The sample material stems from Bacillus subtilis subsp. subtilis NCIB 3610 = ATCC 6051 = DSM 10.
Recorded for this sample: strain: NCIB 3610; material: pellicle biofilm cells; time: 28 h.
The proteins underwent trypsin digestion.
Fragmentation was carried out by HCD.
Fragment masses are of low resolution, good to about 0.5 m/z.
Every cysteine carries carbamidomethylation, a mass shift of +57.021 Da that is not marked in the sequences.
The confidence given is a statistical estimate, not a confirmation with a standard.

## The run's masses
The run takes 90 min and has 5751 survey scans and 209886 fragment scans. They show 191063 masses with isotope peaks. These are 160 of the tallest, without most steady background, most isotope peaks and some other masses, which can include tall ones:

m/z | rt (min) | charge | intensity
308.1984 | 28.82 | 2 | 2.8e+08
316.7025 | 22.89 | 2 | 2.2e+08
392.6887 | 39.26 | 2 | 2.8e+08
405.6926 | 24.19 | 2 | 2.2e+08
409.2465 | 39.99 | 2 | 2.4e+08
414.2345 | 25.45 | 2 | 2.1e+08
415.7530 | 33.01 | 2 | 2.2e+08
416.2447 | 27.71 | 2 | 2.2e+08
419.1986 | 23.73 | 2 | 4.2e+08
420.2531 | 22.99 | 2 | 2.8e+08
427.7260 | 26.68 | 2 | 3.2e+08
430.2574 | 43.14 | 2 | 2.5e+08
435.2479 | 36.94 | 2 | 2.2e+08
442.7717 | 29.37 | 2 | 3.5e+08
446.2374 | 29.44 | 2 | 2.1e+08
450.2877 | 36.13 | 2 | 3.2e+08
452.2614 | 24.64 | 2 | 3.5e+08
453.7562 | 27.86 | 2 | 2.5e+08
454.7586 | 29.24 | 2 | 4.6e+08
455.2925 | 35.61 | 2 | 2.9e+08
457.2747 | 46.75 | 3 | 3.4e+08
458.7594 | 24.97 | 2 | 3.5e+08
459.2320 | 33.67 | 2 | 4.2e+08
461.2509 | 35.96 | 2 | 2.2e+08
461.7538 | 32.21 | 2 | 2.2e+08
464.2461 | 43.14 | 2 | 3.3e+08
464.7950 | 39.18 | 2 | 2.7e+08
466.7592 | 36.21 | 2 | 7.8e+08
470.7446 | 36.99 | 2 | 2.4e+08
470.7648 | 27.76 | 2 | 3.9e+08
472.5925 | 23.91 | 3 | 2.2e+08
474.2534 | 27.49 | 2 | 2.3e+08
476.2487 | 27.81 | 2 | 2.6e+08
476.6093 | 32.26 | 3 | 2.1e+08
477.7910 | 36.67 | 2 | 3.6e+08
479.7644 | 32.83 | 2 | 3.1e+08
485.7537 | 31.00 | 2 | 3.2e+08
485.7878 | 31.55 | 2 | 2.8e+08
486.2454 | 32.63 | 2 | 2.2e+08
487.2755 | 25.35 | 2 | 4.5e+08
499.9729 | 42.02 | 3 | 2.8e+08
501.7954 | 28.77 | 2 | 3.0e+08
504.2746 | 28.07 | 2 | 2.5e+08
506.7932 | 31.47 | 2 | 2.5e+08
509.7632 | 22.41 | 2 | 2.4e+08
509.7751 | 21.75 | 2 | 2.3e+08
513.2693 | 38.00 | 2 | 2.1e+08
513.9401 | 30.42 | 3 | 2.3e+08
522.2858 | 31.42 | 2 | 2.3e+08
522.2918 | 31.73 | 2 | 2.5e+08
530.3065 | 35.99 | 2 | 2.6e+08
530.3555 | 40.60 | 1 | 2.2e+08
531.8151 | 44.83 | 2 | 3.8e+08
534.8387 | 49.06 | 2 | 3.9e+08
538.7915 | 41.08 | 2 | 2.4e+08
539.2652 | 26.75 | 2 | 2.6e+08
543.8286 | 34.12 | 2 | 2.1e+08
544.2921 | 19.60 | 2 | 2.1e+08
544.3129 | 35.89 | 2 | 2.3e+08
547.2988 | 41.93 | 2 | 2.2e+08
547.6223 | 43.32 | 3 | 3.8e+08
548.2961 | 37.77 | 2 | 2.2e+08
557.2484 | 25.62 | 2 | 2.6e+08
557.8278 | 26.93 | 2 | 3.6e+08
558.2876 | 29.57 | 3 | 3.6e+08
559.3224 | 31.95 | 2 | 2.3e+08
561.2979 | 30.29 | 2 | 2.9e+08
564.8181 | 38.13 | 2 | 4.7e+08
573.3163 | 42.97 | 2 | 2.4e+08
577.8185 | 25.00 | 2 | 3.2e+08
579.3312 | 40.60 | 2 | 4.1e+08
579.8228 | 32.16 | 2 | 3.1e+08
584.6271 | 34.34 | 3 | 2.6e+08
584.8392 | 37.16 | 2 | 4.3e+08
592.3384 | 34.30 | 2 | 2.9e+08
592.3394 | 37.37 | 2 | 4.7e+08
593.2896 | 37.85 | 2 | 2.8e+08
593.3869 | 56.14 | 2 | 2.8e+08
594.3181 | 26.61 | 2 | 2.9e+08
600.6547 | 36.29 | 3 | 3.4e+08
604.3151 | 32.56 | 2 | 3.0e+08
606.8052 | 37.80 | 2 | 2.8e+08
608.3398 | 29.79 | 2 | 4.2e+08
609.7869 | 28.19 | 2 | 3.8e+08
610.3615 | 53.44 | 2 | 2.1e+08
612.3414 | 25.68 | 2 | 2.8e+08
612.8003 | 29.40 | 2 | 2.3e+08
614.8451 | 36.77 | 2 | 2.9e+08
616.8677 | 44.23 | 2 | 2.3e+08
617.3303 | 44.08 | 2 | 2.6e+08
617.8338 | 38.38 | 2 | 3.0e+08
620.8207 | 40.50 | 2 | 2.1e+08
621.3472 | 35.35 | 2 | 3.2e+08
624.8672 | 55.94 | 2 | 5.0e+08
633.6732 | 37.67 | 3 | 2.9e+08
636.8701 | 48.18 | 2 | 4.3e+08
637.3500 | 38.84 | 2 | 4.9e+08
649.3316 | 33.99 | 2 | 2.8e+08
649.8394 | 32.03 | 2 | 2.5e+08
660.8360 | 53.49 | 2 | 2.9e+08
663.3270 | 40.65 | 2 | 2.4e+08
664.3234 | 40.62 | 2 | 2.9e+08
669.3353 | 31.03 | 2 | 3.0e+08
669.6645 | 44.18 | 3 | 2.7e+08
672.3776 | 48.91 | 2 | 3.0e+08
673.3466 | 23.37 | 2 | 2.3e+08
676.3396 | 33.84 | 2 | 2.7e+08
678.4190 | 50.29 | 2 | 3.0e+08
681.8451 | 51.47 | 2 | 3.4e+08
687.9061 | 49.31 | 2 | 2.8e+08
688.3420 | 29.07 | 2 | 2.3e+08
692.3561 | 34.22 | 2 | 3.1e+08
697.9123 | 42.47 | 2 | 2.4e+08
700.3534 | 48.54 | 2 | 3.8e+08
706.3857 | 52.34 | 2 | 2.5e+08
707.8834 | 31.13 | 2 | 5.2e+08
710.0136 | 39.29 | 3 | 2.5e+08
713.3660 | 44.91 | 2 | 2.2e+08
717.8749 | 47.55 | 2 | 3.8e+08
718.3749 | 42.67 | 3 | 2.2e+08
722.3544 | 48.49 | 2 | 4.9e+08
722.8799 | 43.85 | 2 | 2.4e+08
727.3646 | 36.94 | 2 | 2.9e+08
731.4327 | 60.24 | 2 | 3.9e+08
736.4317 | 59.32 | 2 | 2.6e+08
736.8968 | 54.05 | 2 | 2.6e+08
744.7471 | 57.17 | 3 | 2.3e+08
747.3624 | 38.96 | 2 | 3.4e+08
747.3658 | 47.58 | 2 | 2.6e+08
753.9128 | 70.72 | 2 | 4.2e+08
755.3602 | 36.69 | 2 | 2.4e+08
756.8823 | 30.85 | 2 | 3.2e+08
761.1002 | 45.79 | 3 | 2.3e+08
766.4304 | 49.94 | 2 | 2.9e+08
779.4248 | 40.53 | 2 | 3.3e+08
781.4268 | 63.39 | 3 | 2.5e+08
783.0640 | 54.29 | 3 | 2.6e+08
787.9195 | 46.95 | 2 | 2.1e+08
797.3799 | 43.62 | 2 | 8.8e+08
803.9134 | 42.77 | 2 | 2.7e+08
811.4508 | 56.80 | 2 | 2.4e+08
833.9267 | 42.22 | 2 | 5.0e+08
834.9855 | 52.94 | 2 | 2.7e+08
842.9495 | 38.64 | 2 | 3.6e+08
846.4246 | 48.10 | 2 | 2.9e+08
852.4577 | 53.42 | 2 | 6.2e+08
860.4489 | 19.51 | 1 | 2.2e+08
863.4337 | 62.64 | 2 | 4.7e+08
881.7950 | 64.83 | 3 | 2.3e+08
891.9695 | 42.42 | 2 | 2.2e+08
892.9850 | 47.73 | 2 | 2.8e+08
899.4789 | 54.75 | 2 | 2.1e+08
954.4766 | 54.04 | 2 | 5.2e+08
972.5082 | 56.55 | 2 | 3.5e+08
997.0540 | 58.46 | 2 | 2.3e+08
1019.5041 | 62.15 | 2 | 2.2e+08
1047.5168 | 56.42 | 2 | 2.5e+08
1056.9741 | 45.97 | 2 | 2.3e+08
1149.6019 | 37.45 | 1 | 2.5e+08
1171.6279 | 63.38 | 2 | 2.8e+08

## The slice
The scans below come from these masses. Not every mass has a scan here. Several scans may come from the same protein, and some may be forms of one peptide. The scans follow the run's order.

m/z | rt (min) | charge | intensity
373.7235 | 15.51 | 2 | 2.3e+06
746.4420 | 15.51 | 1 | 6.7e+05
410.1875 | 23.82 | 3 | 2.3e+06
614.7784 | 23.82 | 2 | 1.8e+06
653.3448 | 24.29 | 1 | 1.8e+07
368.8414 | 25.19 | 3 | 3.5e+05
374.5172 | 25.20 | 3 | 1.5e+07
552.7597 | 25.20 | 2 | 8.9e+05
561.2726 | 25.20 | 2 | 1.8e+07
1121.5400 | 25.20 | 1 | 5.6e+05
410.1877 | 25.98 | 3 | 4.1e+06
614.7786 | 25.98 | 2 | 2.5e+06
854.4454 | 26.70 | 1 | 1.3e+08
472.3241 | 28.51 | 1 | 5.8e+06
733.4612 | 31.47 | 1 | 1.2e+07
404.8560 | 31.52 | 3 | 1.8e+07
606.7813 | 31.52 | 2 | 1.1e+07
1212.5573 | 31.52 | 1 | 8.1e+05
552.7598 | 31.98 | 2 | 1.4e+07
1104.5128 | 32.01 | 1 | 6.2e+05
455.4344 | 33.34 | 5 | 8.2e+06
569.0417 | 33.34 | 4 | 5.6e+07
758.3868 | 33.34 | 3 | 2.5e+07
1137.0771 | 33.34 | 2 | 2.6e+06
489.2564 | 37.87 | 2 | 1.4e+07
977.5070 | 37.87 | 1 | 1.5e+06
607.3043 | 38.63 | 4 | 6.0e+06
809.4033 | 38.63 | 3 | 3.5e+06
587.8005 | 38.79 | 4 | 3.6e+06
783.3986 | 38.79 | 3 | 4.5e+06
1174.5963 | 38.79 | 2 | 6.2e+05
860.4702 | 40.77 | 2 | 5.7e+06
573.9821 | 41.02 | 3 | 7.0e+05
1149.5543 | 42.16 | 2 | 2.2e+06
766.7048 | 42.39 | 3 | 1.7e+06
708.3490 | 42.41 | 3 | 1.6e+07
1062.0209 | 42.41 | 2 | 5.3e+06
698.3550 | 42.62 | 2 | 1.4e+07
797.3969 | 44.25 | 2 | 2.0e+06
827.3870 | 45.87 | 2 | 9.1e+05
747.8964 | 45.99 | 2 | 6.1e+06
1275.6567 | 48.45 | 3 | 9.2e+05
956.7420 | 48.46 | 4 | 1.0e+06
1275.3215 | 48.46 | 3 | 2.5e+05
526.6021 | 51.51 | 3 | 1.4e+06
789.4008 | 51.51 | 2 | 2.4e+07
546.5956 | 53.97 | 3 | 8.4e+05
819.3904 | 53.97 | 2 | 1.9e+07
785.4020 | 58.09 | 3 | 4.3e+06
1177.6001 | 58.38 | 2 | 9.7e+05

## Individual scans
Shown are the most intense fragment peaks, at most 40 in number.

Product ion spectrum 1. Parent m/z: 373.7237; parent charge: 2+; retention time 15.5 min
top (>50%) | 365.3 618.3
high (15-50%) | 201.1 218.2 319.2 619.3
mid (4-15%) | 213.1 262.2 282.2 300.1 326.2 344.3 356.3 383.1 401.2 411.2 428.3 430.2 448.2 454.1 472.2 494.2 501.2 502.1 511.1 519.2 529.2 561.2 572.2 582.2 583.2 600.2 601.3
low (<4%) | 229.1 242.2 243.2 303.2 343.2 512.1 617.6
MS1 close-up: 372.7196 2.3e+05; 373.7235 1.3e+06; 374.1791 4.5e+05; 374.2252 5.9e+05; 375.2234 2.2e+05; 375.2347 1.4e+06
Shortlist:
1. KGLETAK, 99%
Annotation:
mz,ion
218.2,y2
319.2,y3
448.2,y4
561.2,y5
618.3,y6
428.3,b4
529.2,b5
600.2,b6
201.1,y2-NH3
430.2,y4-H2O
282.2,b3-NH3
411.2,b4-NH3
582.2,b6-H2O
583.2,b6-NH3
619.3,y6 iso1

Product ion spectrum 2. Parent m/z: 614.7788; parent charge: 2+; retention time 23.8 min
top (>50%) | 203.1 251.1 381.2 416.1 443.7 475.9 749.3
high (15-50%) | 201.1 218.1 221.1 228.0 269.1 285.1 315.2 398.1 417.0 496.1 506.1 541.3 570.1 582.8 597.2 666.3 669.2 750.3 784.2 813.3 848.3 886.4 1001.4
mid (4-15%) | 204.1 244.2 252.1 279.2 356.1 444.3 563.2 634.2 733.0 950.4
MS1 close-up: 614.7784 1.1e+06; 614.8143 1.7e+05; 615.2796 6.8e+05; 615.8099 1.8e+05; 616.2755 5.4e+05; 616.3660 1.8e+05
Shortlist:
1. FMHM(+15.99)AVDYAK, 99%
Annotation:
mz,ion
218.1,y2
381.2,y3
496.1,y4
666.3,y6
813.3,y7
950.4,y8
475.9,y8^2
541.3,y9^2
279.2,b2
416.1,b3
563.2,b4
634.2,b5
848.3,b7
506.1,b8^2
201.1,y2-NH3
398.1,b3-H2O
251.1,a2
417.0,b3 iso1

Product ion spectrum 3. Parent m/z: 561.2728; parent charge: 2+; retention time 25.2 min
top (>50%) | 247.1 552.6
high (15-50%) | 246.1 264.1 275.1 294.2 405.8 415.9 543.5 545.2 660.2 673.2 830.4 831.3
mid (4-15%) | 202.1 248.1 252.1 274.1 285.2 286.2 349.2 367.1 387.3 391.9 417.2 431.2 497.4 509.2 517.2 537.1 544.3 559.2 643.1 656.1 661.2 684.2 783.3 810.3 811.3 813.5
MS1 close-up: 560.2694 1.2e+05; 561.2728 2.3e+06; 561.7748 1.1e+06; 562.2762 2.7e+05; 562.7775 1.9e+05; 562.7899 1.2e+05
Shortlist:
1. QYGLDNHFK, 99%
Annotation:
mz,ion
294.2,y2
431.2,y3
545.2,y4
660.2,y5
387.3,y6^2
830.4,y7
415.9,y7^2
497.4,y8^2
349.2,b3
274.1,b2-H2O
275.1,b2-NH3
559.2,b5-H2O
673.2,b6-H2O
810.3,b7-H2O
264.1,a2
552.6,prec-H2O^2
661.2,y5 iso1
831.3,y7 iso1

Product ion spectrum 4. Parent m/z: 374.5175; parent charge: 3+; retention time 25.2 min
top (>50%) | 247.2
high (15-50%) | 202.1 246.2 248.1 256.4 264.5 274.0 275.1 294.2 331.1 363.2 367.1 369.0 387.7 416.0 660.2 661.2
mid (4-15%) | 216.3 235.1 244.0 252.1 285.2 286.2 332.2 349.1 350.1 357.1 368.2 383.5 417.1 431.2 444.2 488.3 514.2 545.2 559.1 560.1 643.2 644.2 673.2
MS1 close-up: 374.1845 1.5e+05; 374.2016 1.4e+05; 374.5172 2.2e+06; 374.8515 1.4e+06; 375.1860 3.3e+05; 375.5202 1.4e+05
Same neutral mass as scan 3, at another charge and at about the same time. Shared peaks include scan 3's b3, y2, y3, y4, y5 and y7^2.
Shortlist:
1. QYGLDNHFK, 99%
Annotation:
mz,ion
294.2,y2
431.2,y3
545.2,y4
660.2,y5
416.0,y7^2
349.1,b3
331.1,y5^2 or b3-H2O
488.3,b8^2 or y8-H2O^2

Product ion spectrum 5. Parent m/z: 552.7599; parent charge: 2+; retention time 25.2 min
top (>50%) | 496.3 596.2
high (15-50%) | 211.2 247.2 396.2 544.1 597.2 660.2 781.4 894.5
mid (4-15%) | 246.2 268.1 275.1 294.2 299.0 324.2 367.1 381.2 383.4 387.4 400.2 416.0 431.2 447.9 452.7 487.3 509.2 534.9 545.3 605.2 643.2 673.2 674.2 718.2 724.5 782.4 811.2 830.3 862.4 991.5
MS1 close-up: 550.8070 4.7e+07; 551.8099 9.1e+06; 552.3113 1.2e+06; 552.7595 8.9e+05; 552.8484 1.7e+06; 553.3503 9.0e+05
Against scan 4, the neutral mass is about 17.03 Da lighter. The peaks in common include that scan's y2, y3, y5 and y7^2.
Shortlist:
1. (-17.03)-QYGLDNHFK, 99%
Annotation:
mz,ion
294.2,y2
431.2,y3
660.2,y5
387.4,y6^2
830.3,y7
416.0,y7^2
275.1,b2
674.2,b6
811.2,b7
643.2,y5-NH3
247.2,a2
544.1,prec-H2O^2

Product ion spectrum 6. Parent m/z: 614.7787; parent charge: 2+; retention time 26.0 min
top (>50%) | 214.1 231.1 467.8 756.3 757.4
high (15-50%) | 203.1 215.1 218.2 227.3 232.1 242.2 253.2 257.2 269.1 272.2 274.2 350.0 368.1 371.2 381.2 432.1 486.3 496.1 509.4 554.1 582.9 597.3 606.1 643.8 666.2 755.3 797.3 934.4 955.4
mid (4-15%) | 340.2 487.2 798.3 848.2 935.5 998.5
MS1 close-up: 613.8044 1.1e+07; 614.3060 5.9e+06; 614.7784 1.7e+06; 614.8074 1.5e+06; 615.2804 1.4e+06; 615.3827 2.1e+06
Same precursor as scan 2, but 2 min later. A modification may sit on another residue here, which would move the fragments between the two sites. Recurring here: scan 2's b7, y2, y3, y4 and y6.
Shortlist:
1. FM(+15.99)HMAVDYAK, 99%
Annotation:
mz,ion
218.2,y2
381.2,y3
496.1,y4
666.2,y6
797.3,y7
934.4,y8
467.8,y8^2
432.1,b3
848.2,b7
798.3,y7 iso1
935.5,y8 iso1

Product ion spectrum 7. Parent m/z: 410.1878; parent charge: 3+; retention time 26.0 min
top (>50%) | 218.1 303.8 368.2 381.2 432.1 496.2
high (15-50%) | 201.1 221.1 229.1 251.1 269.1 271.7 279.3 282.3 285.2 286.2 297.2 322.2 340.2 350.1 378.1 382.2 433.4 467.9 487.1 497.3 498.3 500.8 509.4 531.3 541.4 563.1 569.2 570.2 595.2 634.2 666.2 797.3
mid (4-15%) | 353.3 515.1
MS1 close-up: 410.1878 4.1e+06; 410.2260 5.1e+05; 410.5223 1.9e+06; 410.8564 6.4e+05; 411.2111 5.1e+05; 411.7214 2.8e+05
Same neutral mass as scan 6, in a different charge state and at about the same time. Shared peaks include that scan's b3, y2, y3, y4, y6, y7 and y8^2.
Shortlist:
1. FM(+15.99)HMAVDYAK, 95%
Annotation:
mz,ion
218.1,y2
381.2,y3
496.2,y4
595.2,y5
666.2,y6
797.3,y7
467.9,y8^2
541.4,y9^2
432.1,b3
563.1,b4
282.3,b4^2
634.2,b5
382.2,y3 iso1
497.3,y4 iso1

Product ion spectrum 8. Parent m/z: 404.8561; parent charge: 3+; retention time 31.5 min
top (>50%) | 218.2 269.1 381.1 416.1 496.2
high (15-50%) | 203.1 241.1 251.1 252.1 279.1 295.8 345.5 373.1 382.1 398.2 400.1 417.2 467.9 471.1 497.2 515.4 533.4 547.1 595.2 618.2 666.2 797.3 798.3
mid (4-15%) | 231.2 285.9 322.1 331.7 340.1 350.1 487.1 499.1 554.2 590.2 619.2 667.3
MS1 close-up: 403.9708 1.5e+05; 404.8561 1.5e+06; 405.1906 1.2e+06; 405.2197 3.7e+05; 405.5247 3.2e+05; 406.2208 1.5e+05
Relative to scan 7, the neutral mass is about 16.00 Da lighter. Recurring here: scan 7's y2, y3, y4, y5, y6, y7 and y8^2. Shifted by that mass, divided by the ion's charge: that scan's b3 to 416.1, b4 to 547.1, b5 to 618.2, y9^2 to 533.4.
Shortlist:
1. FMHMAVDYAK, 99%
Annotation:
mz,ion
218.2,y2
381.1,y3
496.2,y4
595.2,y5
666.2,y6
797.3,y7
467.9,y8^2
533.4,y9^2
279.1,b2
416.1,b3
547.1,b4
618.2,b5
251.1,a2
382.1,y3 iso1
417.2,b3 iso1
497.2,y4 iso1
619.2,b5 iso1
667.3,y6 iso1
798.3,y7 iso1

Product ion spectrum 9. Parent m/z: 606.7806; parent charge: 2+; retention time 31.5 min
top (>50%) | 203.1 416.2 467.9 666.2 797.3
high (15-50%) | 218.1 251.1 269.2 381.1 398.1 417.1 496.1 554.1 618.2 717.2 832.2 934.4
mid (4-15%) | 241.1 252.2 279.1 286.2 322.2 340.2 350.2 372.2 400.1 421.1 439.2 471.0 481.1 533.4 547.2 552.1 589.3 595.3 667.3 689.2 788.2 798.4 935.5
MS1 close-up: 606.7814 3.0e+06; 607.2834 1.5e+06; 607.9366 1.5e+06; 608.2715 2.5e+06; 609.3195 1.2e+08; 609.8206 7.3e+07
Same neutral mass as scan 8, at another charge and at about the same time. The peaks in common include scan 8's y2, y3, y4, y5, y6, y7, y8^2 and y9^2.
Shortlist:
1. FMHMAVDYAK, 99%
Annotation:
mz,ion
218.1,y2
381.1,y3
496.1,y4
595.3,y5
666.2,y6
797.3,y7
934.4,y8
467.9,y8^2
533.4,y9^2
279.1,b2
416.2,b3
547.2,b4
618.2,b5
717.2,b6
832.2,b7
398.1,b3-H2O
350.2,b6-H2O^2
251.1,a2
689.2,a6
417.1,b3 iso1
667.3,y6 iso1
798.4,y7 iso1
935.5,y8 iso1

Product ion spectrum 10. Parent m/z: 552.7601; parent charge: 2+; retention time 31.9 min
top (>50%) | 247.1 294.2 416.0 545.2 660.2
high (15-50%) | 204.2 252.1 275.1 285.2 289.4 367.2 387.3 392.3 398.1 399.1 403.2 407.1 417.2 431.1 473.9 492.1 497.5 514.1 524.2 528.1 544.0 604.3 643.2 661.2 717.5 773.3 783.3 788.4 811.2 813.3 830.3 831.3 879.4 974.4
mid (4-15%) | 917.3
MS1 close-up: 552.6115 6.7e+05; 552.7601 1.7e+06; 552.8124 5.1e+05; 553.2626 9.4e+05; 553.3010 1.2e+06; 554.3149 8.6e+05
The same precursor as scan 5, but 7 min later. Shared peaks include that scan's b2, b7, y2, y3, y5, y6^2, y7 and y7^2.
Shortlist:
1. (-17.03)-QYGLDNHFK, 99%
Annotation:
mz,ion
294.2,y2
431.1,y3
545.2,y4
660.2,y5
773.3,y6
387.3,y6^2
830.3,y7
416.0,y7^2
497.5,y8^2
275.1,b2
811.2,b7
528.1,y4-NH3
813.3,y7-NH3
247.1,a2
544.0,prec-H2O^2
661.2,y5 iso1
831.3,y7 iso1

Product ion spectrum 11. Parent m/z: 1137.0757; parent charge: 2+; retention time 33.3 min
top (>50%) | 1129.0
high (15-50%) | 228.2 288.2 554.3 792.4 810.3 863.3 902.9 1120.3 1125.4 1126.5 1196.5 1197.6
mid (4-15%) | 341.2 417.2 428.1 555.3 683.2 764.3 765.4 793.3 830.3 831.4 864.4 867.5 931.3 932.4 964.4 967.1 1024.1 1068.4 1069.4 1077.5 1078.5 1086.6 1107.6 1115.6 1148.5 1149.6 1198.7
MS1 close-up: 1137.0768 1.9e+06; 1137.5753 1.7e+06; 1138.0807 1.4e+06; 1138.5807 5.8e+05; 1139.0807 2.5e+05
Shortlist:
1. LNLEANHATLAGHTFEHELR, 99%
Annotation:
mz,ion
288.2,y2
417.2,y3
554.3,y4
683.2,y5
830.3,y6
931.3,y7
1068.4,y8
1125.4,y9
1196.5,y10
810.3,y14^2
902.9,y16^2
967.1,y17^2
228.2,b2
341.2,b3
792.4,b7
863.3,b8
964.4,b9
1077.5,b10
1148.5,b11
1107.6,y9-H2O
764.3,a7
1129.0,prec-NH3^2
555.3,y4 iso1
793.3,b7 iso1
864.4,b8 iso1
932.4,y7 iso1
1078.5,b10 iso1

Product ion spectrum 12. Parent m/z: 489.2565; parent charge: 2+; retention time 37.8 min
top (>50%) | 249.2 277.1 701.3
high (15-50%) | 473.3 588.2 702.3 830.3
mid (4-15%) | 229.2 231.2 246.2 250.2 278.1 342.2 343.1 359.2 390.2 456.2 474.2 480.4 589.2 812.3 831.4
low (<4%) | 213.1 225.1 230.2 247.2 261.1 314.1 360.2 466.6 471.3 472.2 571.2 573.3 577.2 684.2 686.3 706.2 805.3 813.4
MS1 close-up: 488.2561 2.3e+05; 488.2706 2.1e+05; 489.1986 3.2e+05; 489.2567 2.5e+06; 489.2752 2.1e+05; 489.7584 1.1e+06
Shortlist:
1. FELDNLAR, 99%
Annotation:
mz,ion
246.2,y2
359.2,y3
473.3,y4
588.2,y5
701.3,y6
830.3,y7
277.1,b2
390.2,b3
229.2,y2-NH3
456.2,y4-NH3
571.2,y5-NH3
249.2,a2
474.2,y4 iso1
589.2,y5 iso1
702.3,y6 iso1
831.4,y7 iso1

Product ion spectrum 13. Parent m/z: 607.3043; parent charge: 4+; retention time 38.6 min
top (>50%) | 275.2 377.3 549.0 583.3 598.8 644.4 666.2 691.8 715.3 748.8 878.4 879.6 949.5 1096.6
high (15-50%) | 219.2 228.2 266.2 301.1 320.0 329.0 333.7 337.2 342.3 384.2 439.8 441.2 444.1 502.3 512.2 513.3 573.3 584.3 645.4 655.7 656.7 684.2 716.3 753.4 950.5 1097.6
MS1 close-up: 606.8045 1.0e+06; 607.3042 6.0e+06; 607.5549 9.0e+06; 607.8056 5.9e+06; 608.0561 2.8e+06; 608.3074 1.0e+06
Shortlist:
1. FVHGAATSCNADVFAYAAAQVKK, 99%
Annotation:
mz,ion
275.2,y2
502.3,y4
573.3,y5
644.4,y6
715.3,y7
878.4,y8
439.8,y8^2
949.5,y9
1096.6,y10
549.0,y10^2
598.8,y11^2
655.7,y12^2
691.8,y13^2
748.8,y14^2
384.2,b3
441.2,b4
512.2,b5
583.3,b6
684.2,b7
753.4,b8-H2O
219.2,a2
666.2,b13^2 or b7-H2O
584.3,b6 iso1
645.4,y6 iso1
716.3,y7 iso1
950.5,y9 iso1
1097.6,y10 iso1

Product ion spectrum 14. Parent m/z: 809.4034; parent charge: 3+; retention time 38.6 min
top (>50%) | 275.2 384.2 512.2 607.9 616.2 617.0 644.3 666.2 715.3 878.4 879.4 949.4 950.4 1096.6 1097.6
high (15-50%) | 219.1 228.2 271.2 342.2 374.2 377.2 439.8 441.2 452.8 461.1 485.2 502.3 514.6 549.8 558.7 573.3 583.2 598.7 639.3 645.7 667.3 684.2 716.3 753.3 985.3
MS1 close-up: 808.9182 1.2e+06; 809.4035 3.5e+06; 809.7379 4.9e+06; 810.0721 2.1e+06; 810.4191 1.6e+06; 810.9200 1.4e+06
The same neutral mass as scan 13, at another charge and at about the same time. The peaks in common include scan 13's y5, y6, y7, y8, y8^2, y9, y10 and y11^2.
Shortlist:
1. FVHGAATSCNADVFAYAAAQVKK, 99%
Annotation:
mz,ion
275.2,y2
374.2,y3
502.3,y4
573.3,y5
644.3,y6
715.3,y7
878.4,y8
439.8,y8^2
949.4,y9
1096.6,y10
598.7,y11^2
461.1,y13^3
639.3,y18^3
384.2,b3
441.2,b4
512.2,b5
583.2,b6
684.2,b7
558.7,b11^2
616.2,b12^2
753.3,b8-H2O
219.1,a2
716.3,y7 iso1
879.4,y8 iso1
950.4,y9 iso1

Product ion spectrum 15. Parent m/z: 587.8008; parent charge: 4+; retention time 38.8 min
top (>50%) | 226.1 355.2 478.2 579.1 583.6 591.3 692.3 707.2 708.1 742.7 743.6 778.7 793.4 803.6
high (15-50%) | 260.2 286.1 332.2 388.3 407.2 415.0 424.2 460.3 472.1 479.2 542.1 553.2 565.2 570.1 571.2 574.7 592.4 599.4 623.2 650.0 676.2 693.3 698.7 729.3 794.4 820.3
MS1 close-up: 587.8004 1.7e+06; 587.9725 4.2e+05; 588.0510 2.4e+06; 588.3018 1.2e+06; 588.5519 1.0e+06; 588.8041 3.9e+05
Shortlist:
1. PKEPTTHQYDTDAATTIAFLK, 99%
Annotation:
mz,ion
260.2,y2
407.2,y3
478.2,y4
591.3,y5
692.3,y6
793.4,y7
226.1,b2
355.2,b3
553.2,b5
542.1,b9^2
599.4,b10^2
650.0,b11^2
707.2,b12^2
742.7,b13^2
460.3,b8^2 or y4-H2O
820.3,b15-NH3^2 or b15-H2O^2
583.6,prec-H2O^4
592.4,y5 iso1
693.3,y6 iso1

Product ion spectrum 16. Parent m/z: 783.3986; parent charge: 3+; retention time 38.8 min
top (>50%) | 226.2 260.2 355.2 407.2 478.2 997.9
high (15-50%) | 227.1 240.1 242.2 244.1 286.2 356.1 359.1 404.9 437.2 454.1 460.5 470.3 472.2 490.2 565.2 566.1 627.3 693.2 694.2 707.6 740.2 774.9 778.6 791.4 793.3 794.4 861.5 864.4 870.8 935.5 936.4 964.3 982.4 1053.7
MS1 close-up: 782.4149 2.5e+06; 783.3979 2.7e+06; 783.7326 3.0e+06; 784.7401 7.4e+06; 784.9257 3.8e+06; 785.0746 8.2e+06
Same neutral mass as scan 15, at another charge and at about the same time. Recurring here: scan 15's b2, b3, b12^2, y2, y3, y4 and y7.
Shortlist:
1. PKEPTTHQYDTDAATTIAFLK, 99%
Annotation:
mz,ion
260.2,y2
407.2,y3
478.2,y4
240.1,y4^2
793.3,y7
864.4,y8
935.5,y9
997.9,y18^2
226.2,b2
355.2,b3
791.4,b7
460.5,b8^2
707.6,b12^2
778.6,b14^2
242.2,y2-H2O
870.8,b16-NH3^2 or b16-H2O^2
356.1,b3 iso1

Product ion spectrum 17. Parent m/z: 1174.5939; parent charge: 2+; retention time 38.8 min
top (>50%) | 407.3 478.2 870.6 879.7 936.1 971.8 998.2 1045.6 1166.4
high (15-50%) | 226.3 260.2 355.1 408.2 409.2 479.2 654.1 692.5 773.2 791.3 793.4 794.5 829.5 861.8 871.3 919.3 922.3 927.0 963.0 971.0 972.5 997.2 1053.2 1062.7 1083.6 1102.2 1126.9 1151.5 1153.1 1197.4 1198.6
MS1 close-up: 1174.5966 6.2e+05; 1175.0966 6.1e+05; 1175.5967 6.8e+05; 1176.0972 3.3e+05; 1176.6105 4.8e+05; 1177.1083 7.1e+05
The same neutral mass as scan 16, at another charge and at about the same time. The peaks in common include that scan's b2, b3, b7, y2, y3, y4 and y7.
Shortlist:
1. PKEPTTHQYDTDAATTIAFLK, 99%
Annotation:
mz,ion
260.2,y2
407.3,y3
478.2,y4
692.5,y6
793.4,y7
1151.5,y11
226.3,b2
355.1,b3
654.1,b6
791.3,b7
919.3,b8
1197.4,b10
879.7,b16^2
936.1,b17^2
773.2,b7-H2O
1166.4,prec-NH3^2
408.2,y3 iso1
479.2,y4 iso1

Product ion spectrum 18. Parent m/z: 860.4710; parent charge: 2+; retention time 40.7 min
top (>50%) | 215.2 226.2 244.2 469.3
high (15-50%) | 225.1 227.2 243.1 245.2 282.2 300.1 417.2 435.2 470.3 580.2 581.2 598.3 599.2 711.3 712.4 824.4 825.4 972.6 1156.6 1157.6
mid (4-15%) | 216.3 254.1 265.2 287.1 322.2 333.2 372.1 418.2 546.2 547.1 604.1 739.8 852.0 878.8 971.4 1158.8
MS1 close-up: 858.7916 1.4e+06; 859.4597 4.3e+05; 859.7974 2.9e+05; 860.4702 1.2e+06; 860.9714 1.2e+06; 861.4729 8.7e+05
Shortlist:
1. EIGYTGQFLIEPKPK, 99%
Annotation:
mz,ion
244.2,y2
372.1,y3
469.3,y4
598.3,y5
711.3,y6
824.4,y7
971.4,y8
1156.6,y10
739.8,y13^2
243.1,b2
300.1,b3
226.2,y2-H2O
580.2,y5-H2O
225.1,b2-H2O
282.2,b3-H2O
546.2,b5-H2O
215.2,a2
435.2,a4
470.3,y4 iso1

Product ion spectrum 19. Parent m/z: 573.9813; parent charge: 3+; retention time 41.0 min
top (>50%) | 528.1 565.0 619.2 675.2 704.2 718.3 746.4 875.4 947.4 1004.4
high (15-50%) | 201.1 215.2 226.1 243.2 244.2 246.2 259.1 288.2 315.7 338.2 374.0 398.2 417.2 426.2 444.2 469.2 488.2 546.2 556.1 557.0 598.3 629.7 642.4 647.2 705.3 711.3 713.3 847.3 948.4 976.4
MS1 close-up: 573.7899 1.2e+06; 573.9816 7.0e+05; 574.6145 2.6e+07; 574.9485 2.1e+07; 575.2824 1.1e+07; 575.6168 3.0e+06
The same neutral mass as scan 18, in a different charge state and at about the same time. The peaks in common include scan 18's b2, y2, y4 and y5.
Shortlist:
1. EIGYTGQFLIEPKPK, 90%
Annotation:
mz,ion
244.2,y2
469.2,y4
598.3,y5
629.7,y11^2
243.2,b2
675.2,b12^2
546.2,b5-H2O
215.2,a2
711.3,y6 or y12^2

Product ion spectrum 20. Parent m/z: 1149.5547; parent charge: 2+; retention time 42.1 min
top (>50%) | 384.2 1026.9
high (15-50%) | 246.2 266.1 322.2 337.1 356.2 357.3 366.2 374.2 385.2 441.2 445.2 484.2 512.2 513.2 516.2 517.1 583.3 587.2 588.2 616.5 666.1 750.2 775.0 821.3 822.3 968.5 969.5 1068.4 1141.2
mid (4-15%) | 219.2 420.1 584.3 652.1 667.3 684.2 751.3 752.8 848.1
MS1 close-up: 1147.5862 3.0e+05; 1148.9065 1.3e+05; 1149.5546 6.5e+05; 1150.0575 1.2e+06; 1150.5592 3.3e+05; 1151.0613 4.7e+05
Compared with scan 13, the neutral mass is about 128.09 Da lighter. The peaks in common include scan 13's b3, b4, b5, b6 and b7. Shifted by that mass: that scan's y4 to 374.2 (y3 here), y5 to 445.2 (y4 here), y6 to 516.2 (y5 here), y7 to 587.2 (y6 here), y8 to 750.2 (y7 here).
Shortlist:
1. FVHGAATSCNADVFAYAAAQVK, 99%
Annotation:
mz,ion
246.2,y2
374.2,y3
445.2,y4
516.2,y5
587.2,y6
750.2,y7
821.3,y8
968.5,y9
384.2,b3
441.2,b4
512.2,b5
583.3,b6
684.2,b7
775.0,b15^2
366.2,b3-H2O
219.2,a2
484.2,a5
356.2,a3 or y3-H2O
1026.9,y20^2 or b20^2
385.2,b3 iso1
517.1,y5 iso1
584.3,b6 iso1
588.2,y6 iso1
751.3,y7 iso1

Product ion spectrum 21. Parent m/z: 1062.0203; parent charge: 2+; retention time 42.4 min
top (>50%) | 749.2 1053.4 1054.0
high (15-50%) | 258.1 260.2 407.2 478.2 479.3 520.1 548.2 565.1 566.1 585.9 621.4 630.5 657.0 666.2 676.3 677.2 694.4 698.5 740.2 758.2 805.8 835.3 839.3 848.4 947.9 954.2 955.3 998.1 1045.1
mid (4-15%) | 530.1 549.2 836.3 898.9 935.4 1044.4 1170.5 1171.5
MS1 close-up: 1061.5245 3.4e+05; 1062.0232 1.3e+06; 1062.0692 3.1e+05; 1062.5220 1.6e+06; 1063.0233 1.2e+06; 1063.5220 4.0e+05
Relative to scan 17, the neutral mass is about 225.15 Da lighter. The peaks in common include scan 17's y2, y3 and y4. Shifted by that mass: that scan's b7 to 566.1 (b5 here), b8 to 694.4 (b6 here).
Shortlist:
1. EPTTHQYDTDAATTIAFLK, 99%
Annotation:
mz,ion
260.2,y2
407.2,y3
478.2,y4
935.4,y9
848.4,y15^2
566.1,b5
694.4,b6
630.5,b11^2
548.2,b5-H2O
676.3,b6-H2O
839.3,b7-H2O
955.3,b8-NH3
1170.5,b10-H2O
666.2,a6
1053.4,prec-H2O^2
549.2,b5-H2O iso1

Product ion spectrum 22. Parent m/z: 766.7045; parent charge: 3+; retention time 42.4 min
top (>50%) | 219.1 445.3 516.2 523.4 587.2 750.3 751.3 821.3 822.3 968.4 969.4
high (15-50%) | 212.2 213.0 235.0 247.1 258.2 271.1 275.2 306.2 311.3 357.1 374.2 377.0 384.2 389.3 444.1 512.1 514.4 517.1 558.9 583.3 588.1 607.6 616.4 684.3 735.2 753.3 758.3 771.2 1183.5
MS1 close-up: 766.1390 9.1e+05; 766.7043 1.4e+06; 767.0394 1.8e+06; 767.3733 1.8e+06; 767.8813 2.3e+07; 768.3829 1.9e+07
Same neutral mass as scan 20, at another charge and at about the same time. The peaks in common include scan 20's b6, y3, y4, y5, y6, y7, y8 and y9.
Shortlist:
1. FVHGAATSCNADVFAYAAAQVK, 99%
Annotation:
mz,ion
374.2,y3
445.3,y4
516.2,y5
587.2,y6
750.3,y7
821.3,y8
968.4,y9
247.1,b2
384.2,b3
512.1,b5
583.3,b6
771.2,b8
523.4,b10^2
558.9,b11^2
616.4,b12^2
357.1,y3-NH3
753.3,b8-H2O
219.1,a2
607.6,b12-H2O^2 or b12-NH3^2
684.3,b7 or y13^2
751.3,y7 iso1

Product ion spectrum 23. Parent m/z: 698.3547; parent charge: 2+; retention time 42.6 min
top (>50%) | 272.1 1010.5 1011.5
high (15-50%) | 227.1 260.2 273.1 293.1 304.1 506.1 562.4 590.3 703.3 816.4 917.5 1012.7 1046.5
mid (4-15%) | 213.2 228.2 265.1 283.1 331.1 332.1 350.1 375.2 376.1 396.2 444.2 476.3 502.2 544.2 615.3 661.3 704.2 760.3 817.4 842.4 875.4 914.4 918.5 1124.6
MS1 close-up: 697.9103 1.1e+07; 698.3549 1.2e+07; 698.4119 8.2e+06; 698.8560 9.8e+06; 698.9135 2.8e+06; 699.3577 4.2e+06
Shortlist:
1. EGYETLLNTDLK, 99%
Annotation:
mz,ion
260.2,y2
375.2,y3
476.3,y4
590.3,y5
703.3,y6
816.4,y7
917.5,y8
1046.5,y9
350.1,b3
332.1,b3-H2O
704.2,y6 iso1
817.4,y7 iso1
918.5,y8 iso1

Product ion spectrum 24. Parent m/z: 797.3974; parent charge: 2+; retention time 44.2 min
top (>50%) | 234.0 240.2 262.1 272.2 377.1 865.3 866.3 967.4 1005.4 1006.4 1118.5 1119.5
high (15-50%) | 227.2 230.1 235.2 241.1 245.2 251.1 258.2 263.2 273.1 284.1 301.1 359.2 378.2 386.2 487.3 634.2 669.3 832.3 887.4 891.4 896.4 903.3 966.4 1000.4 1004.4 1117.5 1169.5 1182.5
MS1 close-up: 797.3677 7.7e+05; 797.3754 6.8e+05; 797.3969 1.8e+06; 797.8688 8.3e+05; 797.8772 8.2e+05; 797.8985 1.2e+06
Shortlist:
1. LLWNTANM(+15.99)FTNPR, 90%
Annotation:
mz,ion
272.2,y2
386.2,y3
487.3,y4
634.2,y5
966.4,y8
227.2,b2

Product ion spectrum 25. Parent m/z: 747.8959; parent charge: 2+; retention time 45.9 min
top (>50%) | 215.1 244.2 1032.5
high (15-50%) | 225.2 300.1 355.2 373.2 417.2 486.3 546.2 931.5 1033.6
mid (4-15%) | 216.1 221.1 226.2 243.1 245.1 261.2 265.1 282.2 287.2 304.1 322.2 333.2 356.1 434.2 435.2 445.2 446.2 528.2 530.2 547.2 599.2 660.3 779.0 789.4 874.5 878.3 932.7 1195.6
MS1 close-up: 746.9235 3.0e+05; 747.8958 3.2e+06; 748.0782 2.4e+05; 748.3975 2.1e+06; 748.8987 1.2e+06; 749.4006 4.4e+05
Against scan 19, the neutral mass is about 225.14 Da lighter. Shared peaks include that scan's b2 and y2. Shifted by that mass: scan 19's y5 to 373.2 (y3 here).
Shortlist:
1. EIGYTGQFLIEPK, 99%
Annotation:
mz,ion
244.2,y2
373.2,y3
486.3,y4
599.2,y5
874.5,y7
931.5,y8
1032.5,y9
1195.6,y10
243.1,b2
300.1,b3
355.2,y3-H2O
225.2,b2-H2O
282.2,b3-H2O
445.2,b4-H2O
446.2,b4-NH3
546.2,b5-H2O
878.3,b8-H2O
215.1,a2
435.2,a4
932.7,y8 iso1
1033.6,y9 iso1

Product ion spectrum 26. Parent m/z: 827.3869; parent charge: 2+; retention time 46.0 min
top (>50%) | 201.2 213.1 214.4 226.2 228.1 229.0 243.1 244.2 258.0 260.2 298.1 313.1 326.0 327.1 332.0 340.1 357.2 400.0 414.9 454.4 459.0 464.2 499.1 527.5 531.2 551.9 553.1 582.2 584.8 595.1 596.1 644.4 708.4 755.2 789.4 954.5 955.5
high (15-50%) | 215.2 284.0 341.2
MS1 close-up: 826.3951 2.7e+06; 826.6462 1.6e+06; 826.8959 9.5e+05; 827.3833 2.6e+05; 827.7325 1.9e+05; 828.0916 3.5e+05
Shortlist:
1. ETNQNLDMIMGM(+15.99)IK, 85%
2. ETNQNLDMIM(+15.99)GMIK, 5%
Too few site-determining ions to place the modification firmly.
Annotation (best match):
mz,ion
260.2,y2
464.2,y4
595.1,y5
708.4,y6
954.5,y8
213.1,b2-H2O
327.1,b3-H2O

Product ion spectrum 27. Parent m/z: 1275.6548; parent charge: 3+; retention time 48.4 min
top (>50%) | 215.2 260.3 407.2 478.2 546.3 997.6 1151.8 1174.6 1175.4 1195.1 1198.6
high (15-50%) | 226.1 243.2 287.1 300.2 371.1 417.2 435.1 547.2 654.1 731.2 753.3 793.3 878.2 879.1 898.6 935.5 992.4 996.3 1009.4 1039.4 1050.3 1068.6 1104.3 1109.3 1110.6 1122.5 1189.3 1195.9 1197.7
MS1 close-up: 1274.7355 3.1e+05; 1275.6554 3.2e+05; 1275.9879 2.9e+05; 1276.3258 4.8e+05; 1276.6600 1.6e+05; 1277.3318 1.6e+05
Shortlist:
1. EIGYTGQFLIEPKPKEPTTHQYDTDAATTIAFLK via the M+1 peak, 90%
Annotation:
mz,ion
260.3,y2
407.2,y3
478.2,y4
793.3,y7
935.5,y9
1050.3,y10
1151.8,y11
898.6,y16^2
997.6,y18^2
1174.6,y21^2
1068.6,y28^3
243.2,b2
300.2,b3
1009.4,b9
1122.5,b10
1198.6,b21^2
215.2,a2

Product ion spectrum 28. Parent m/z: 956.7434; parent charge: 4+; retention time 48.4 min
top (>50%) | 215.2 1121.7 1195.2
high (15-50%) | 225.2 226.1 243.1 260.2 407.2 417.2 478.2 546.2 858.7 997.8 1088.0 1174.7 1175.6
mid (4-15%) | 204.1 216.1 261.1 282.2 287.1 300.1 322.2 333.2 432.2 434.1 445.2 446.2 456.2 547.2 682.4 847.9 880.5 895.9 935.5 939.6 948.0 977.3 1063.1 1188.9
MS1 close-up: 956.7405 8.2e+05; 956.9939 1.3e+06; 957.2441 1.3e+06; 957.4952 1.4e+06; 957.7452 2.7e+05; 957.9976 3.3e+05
Compared with scan 15, the neutral mass is about 1475.77 Da heavier. Recurring here: that scan's y2, y3 and y4.
Shortlist:
1. EIGYTGQFLIEPKPKEPTTHQYDTDAATTIAFLK, 90%
Annotation:
mz,ion
260.2,y2
407.2,y3
204.1,y3^2
478.2,y4
935.5,y9
847.9,y15^2
997.8,y18^2
1174.7,y21^2
858.7,y23^3
1088.0,y29^3
1121.7,y30^3
243.1,b2
300.1,b3
282.2,b3-H2O
445.2,b4-H2O
546.2,b5-H2O
215.2,a2

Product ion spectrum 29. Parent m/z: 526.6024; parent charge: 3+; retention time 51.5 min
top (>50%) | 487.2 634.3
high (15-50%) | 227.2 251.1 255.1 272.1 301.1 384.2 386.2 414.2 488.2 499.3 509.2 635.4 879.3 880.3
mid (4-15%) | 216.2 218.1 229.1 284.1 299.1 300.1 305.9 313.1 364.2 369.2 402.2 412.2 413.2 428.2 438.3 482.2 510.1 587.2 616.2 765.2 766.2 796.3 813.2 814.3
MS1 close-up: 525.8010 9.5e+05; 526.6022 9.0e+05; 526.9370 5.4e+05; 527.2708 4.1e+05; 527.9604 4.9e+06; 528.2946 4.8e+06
Relative to scan 24, the neutral mass is about 15.99 Da lighter. Shared peaks include scan 24's b2, y2, y3, y4 and y5.
Shortlist:
1. LLWNTANMFTNPR, 99%
Annotation:
mz,ion
272.1,y2
386.2,y3
487.2,y4
634.3,y5
765.2,y6
879.3,y7
227.2,b2
413.2,b3
813.2,b7
255.1,y2-NH3
369.2,y3-NH3
616.2,y5-H2O
509.2,b4-H2O
796.3,b7-NH3
499.3,a4
488.2,y4 iso1

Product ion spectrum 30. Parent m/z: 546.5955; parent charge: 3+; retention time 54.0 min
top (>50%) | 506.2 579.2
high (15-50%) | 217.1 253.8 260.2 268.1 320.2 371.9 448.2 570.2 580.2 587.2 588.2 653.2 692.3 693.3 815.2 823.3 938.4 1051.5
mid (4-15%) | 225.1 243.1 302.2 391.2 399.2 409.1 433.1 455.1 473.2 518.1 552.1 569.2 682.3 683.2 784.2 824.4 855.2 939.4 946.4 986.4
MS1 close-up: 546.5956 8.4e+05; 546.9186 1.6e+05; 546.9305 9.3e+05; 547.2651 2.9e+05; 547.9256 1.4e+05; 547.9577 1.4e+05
Relative to scan 26, the neutral mass is about 15.99 Da lighter. The peaks in common include scan 26's y2. Shifted by that mass: that scan's y4 to 448.2, y5 to 579.2, y6 to 692.3, y8 to 938.4.
Shortlist:
1. ETNQNLDMIMGMIK, 99%
Annotation:
mz,ion
260.2,y2
391.2,y3
448.2,y4
579.2,y5
692.3,y6
823.3,y7
938.4,y8
1051.5,y9
473.2,b4
587.2,b5
815.2,b7
946.4,b8
243.1,y2-NH3
455.1,b4-H2O
569.2,b5-H2O
570.2,b5-NH3
682.3,b6-H2O
399.2,b7-H2O^2
580.2,y5 iso1
693.3,y6 iso1
824.4,y7 iso1
939.4,y8 iso1

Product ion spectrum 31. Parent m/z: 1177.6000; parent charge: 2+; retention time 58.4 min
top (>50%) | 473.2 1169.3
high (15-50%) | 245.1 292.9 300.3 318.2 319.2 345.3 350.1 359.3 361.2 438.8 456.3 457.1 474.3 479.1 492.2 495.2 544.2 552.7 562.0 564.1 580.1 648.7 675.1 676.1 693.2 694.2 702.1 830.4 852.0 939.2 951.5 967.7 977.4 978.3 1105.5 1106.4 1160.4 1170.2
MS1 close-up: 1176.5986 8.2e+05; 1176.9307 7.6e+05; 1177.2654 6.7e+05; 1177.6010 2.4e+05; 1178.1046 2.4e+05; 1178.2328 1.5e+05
Shortlist:
1. EGYETLLNTDLKFELDNLAR, 90%
Annotation:
mz,ion
473.2,y4
830.4,y7
977.4,y8
1105.5,y9
350.1,b3
479.1,b4
580.1,b5
693.2,b6
474.3,y4 iso1
978.3,y8 iso1
1106.4,y9 iso1

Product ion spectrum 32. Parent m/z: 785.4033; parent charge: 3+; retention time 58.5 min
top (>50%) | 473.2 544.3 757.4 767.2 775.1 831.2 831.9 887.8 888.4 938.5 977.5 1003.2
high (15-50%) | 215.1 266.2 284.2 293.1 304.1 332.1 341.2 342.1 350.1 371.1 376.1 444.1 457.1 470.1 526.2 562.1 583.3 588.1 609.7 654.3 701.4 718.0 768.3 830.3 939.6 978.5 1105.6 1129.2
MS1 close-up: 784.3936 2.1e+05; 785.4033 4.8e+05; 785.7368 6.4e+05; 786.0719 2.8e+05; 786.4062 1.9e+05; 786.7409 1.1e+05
The same neutral mass as scan 31, at another charge and at about the same time. Recurring here: that scan's b3, y4, y7, y8 and y9.
Shortlist:
1. EGYETLLNTDLKFELDNLAR, 99%
Annotation:
mz,ion
473.2,y4
701.4,y6
830.3,y7
977.5,y8
1105.6,y9
609.7,y10^2
718.0,y12^2
775.1,y13^2
831.2,y14^2
888.4,y15^2
938.5,y16^2
1003.2,y17^2
350.1,b3
341.2,y3-H2O
562.1,b5-H2O
978.5,y8 iso1

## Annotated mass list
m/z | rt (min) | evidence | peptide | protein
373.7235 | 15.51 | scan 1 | KGLETAK | xylA
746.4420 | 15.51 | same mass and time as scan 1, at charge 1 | KGLETAK | xylA
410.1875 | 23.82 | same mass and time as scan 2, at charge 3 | FMHM(+15.99)AVDYAK | xylA
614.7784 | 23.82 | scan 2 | FMHM(+15.99)AVDYAK | xylA
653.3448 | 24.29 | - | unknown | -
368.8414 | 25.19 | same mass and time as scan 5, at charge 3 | (-17.03)-QYGLDNHFK | xylA
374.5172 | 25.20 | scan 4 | QYGLDNHFK | xylA
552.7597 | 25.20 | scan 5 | (-17.03)-QYGLDNHFK | xylA
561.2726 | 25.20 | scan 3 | QYGLDNHFK | xylA
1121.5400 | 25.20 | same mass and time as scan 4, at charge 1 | QYGLDNHFK | xylA
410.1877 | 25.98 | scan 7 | FM(+15.99)HMAVDYAK | xylA
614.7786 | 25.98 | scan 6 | FM(+15.99)HMAVDYAK | xylA
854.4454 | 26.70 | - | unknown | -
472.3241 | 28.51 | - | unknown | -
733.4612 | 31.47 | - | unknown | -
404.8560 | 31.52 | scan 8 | FMHMAVDYAK | xylA
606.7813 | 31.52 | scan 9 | FMHMAVDYAK | xylA
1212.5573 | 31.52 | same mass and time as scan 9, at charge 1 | FMHMAVDYAK | xylA
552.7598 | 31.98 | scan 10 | (-17.03)-QYGLDNHFK | xylA
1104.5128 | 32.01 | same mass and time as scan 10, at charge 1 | (-17.03)-QYGLDNHFK | xylA
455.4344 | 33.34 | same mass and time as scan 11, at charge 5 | LNLEANHATLAGHTFEHELR | xylA
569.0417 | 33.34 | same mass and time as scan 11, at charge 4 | LNLEANHATLAGHTFEHELR | xylA
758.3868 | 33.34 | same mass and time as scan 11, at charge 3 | LNLEANHATLAGHTFEHELR | xylA
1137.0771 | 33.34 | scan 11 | LNLEANHATLAGHTFEHELR | xylA
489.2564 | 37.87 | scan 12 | FELDNLAR | xylA
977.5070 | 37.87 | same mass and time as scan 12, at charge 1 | FELDNLAR | xylA
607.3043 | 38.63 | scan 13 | FVHGAATSCNADVFAYAAAQVKK | xylA
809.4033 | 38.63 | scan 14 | FVHGAATSCNADVFAYAAAQVKK | xylA
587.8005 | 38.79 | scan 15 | PKEPTTHQYDTDAATTIAFLK | xylA
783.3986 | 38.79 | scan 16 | PKEPTTHQYDTDAATTIAFLK | xylA
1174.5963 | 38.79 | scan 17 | PKEPTTHQYDTDAATTIAFLK | xylA
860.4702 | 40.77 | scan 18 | EIGYTGQFLIEPKPK | xylA
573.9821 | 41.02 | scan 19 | EIGYTGQFLIEPKPK | xylA
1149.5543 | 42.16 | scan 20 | FVHGAATSCNADVFAYAAAQVK | xylA
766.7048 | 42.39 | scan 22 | FVHGAATSCNADVFAYAAAQVK | xylA
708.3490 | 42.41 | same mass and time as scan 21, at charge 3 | EPTTHQYDTDAATTIAFLK | xylA
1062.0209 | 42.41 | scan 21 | EPTTHQYDTDAATTIAFLK | xylA
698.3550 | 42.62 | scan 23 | EGYETLLNTDLK | xylA
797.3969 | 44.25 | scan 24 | LLWNTANM(+15.99)FTNPR | xylA
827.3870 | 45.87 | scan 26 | ETNQNLDMIMGM(+15.99)IK (site uncertain) | xylA
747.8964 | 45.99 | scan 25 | EIGYTGQFLIEPK | xylA
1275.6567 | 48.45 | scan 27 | EIGYTGQFLIEPKPKEPTTHQYDTDAATTIAFLK via the M+1 peak | xylA
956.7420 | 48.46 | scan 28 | EIGYTGQFLIEPKPKEPTTHQYDTDAATTIAFLK | xylA
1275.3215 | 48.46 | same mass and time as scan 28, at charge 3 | EIGYTGQFLIEPKPKEPTTHQYDTDAATTIAFLK | xylA
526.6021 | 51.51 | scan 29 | LLWNTANMFTNPR | xylA
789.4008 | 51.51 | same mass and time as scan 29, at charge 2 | LLWNTANMFTNPR | xylA
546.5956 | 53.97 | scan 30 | ETNQNLDMIMGMIK | xylA
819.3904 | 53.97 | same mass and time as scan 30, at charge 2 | ETNQNLDMIMGMIK | xylA
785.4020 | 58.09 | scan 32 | EGYETLLNTDLKFELDNLAR | xylA
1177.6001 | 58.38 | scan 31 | EGYETLLNTDLKFELDNLAR | xylA

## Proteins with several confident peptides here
- Scans 1, 2, 3, 4, 5, 6, 7, 8, 9, 10, 11, 12, 13, 14, 15, 16, 17, 18, 19, 20, 21, 22, 23, 24, 25, 26, 27, 28, 29, 30, 31 and 32: 16 peptides of Xylose isomerase (xylA, P0CI80). These scans cover residues 120-133, 143-184 and 198-290 of its 445 residues.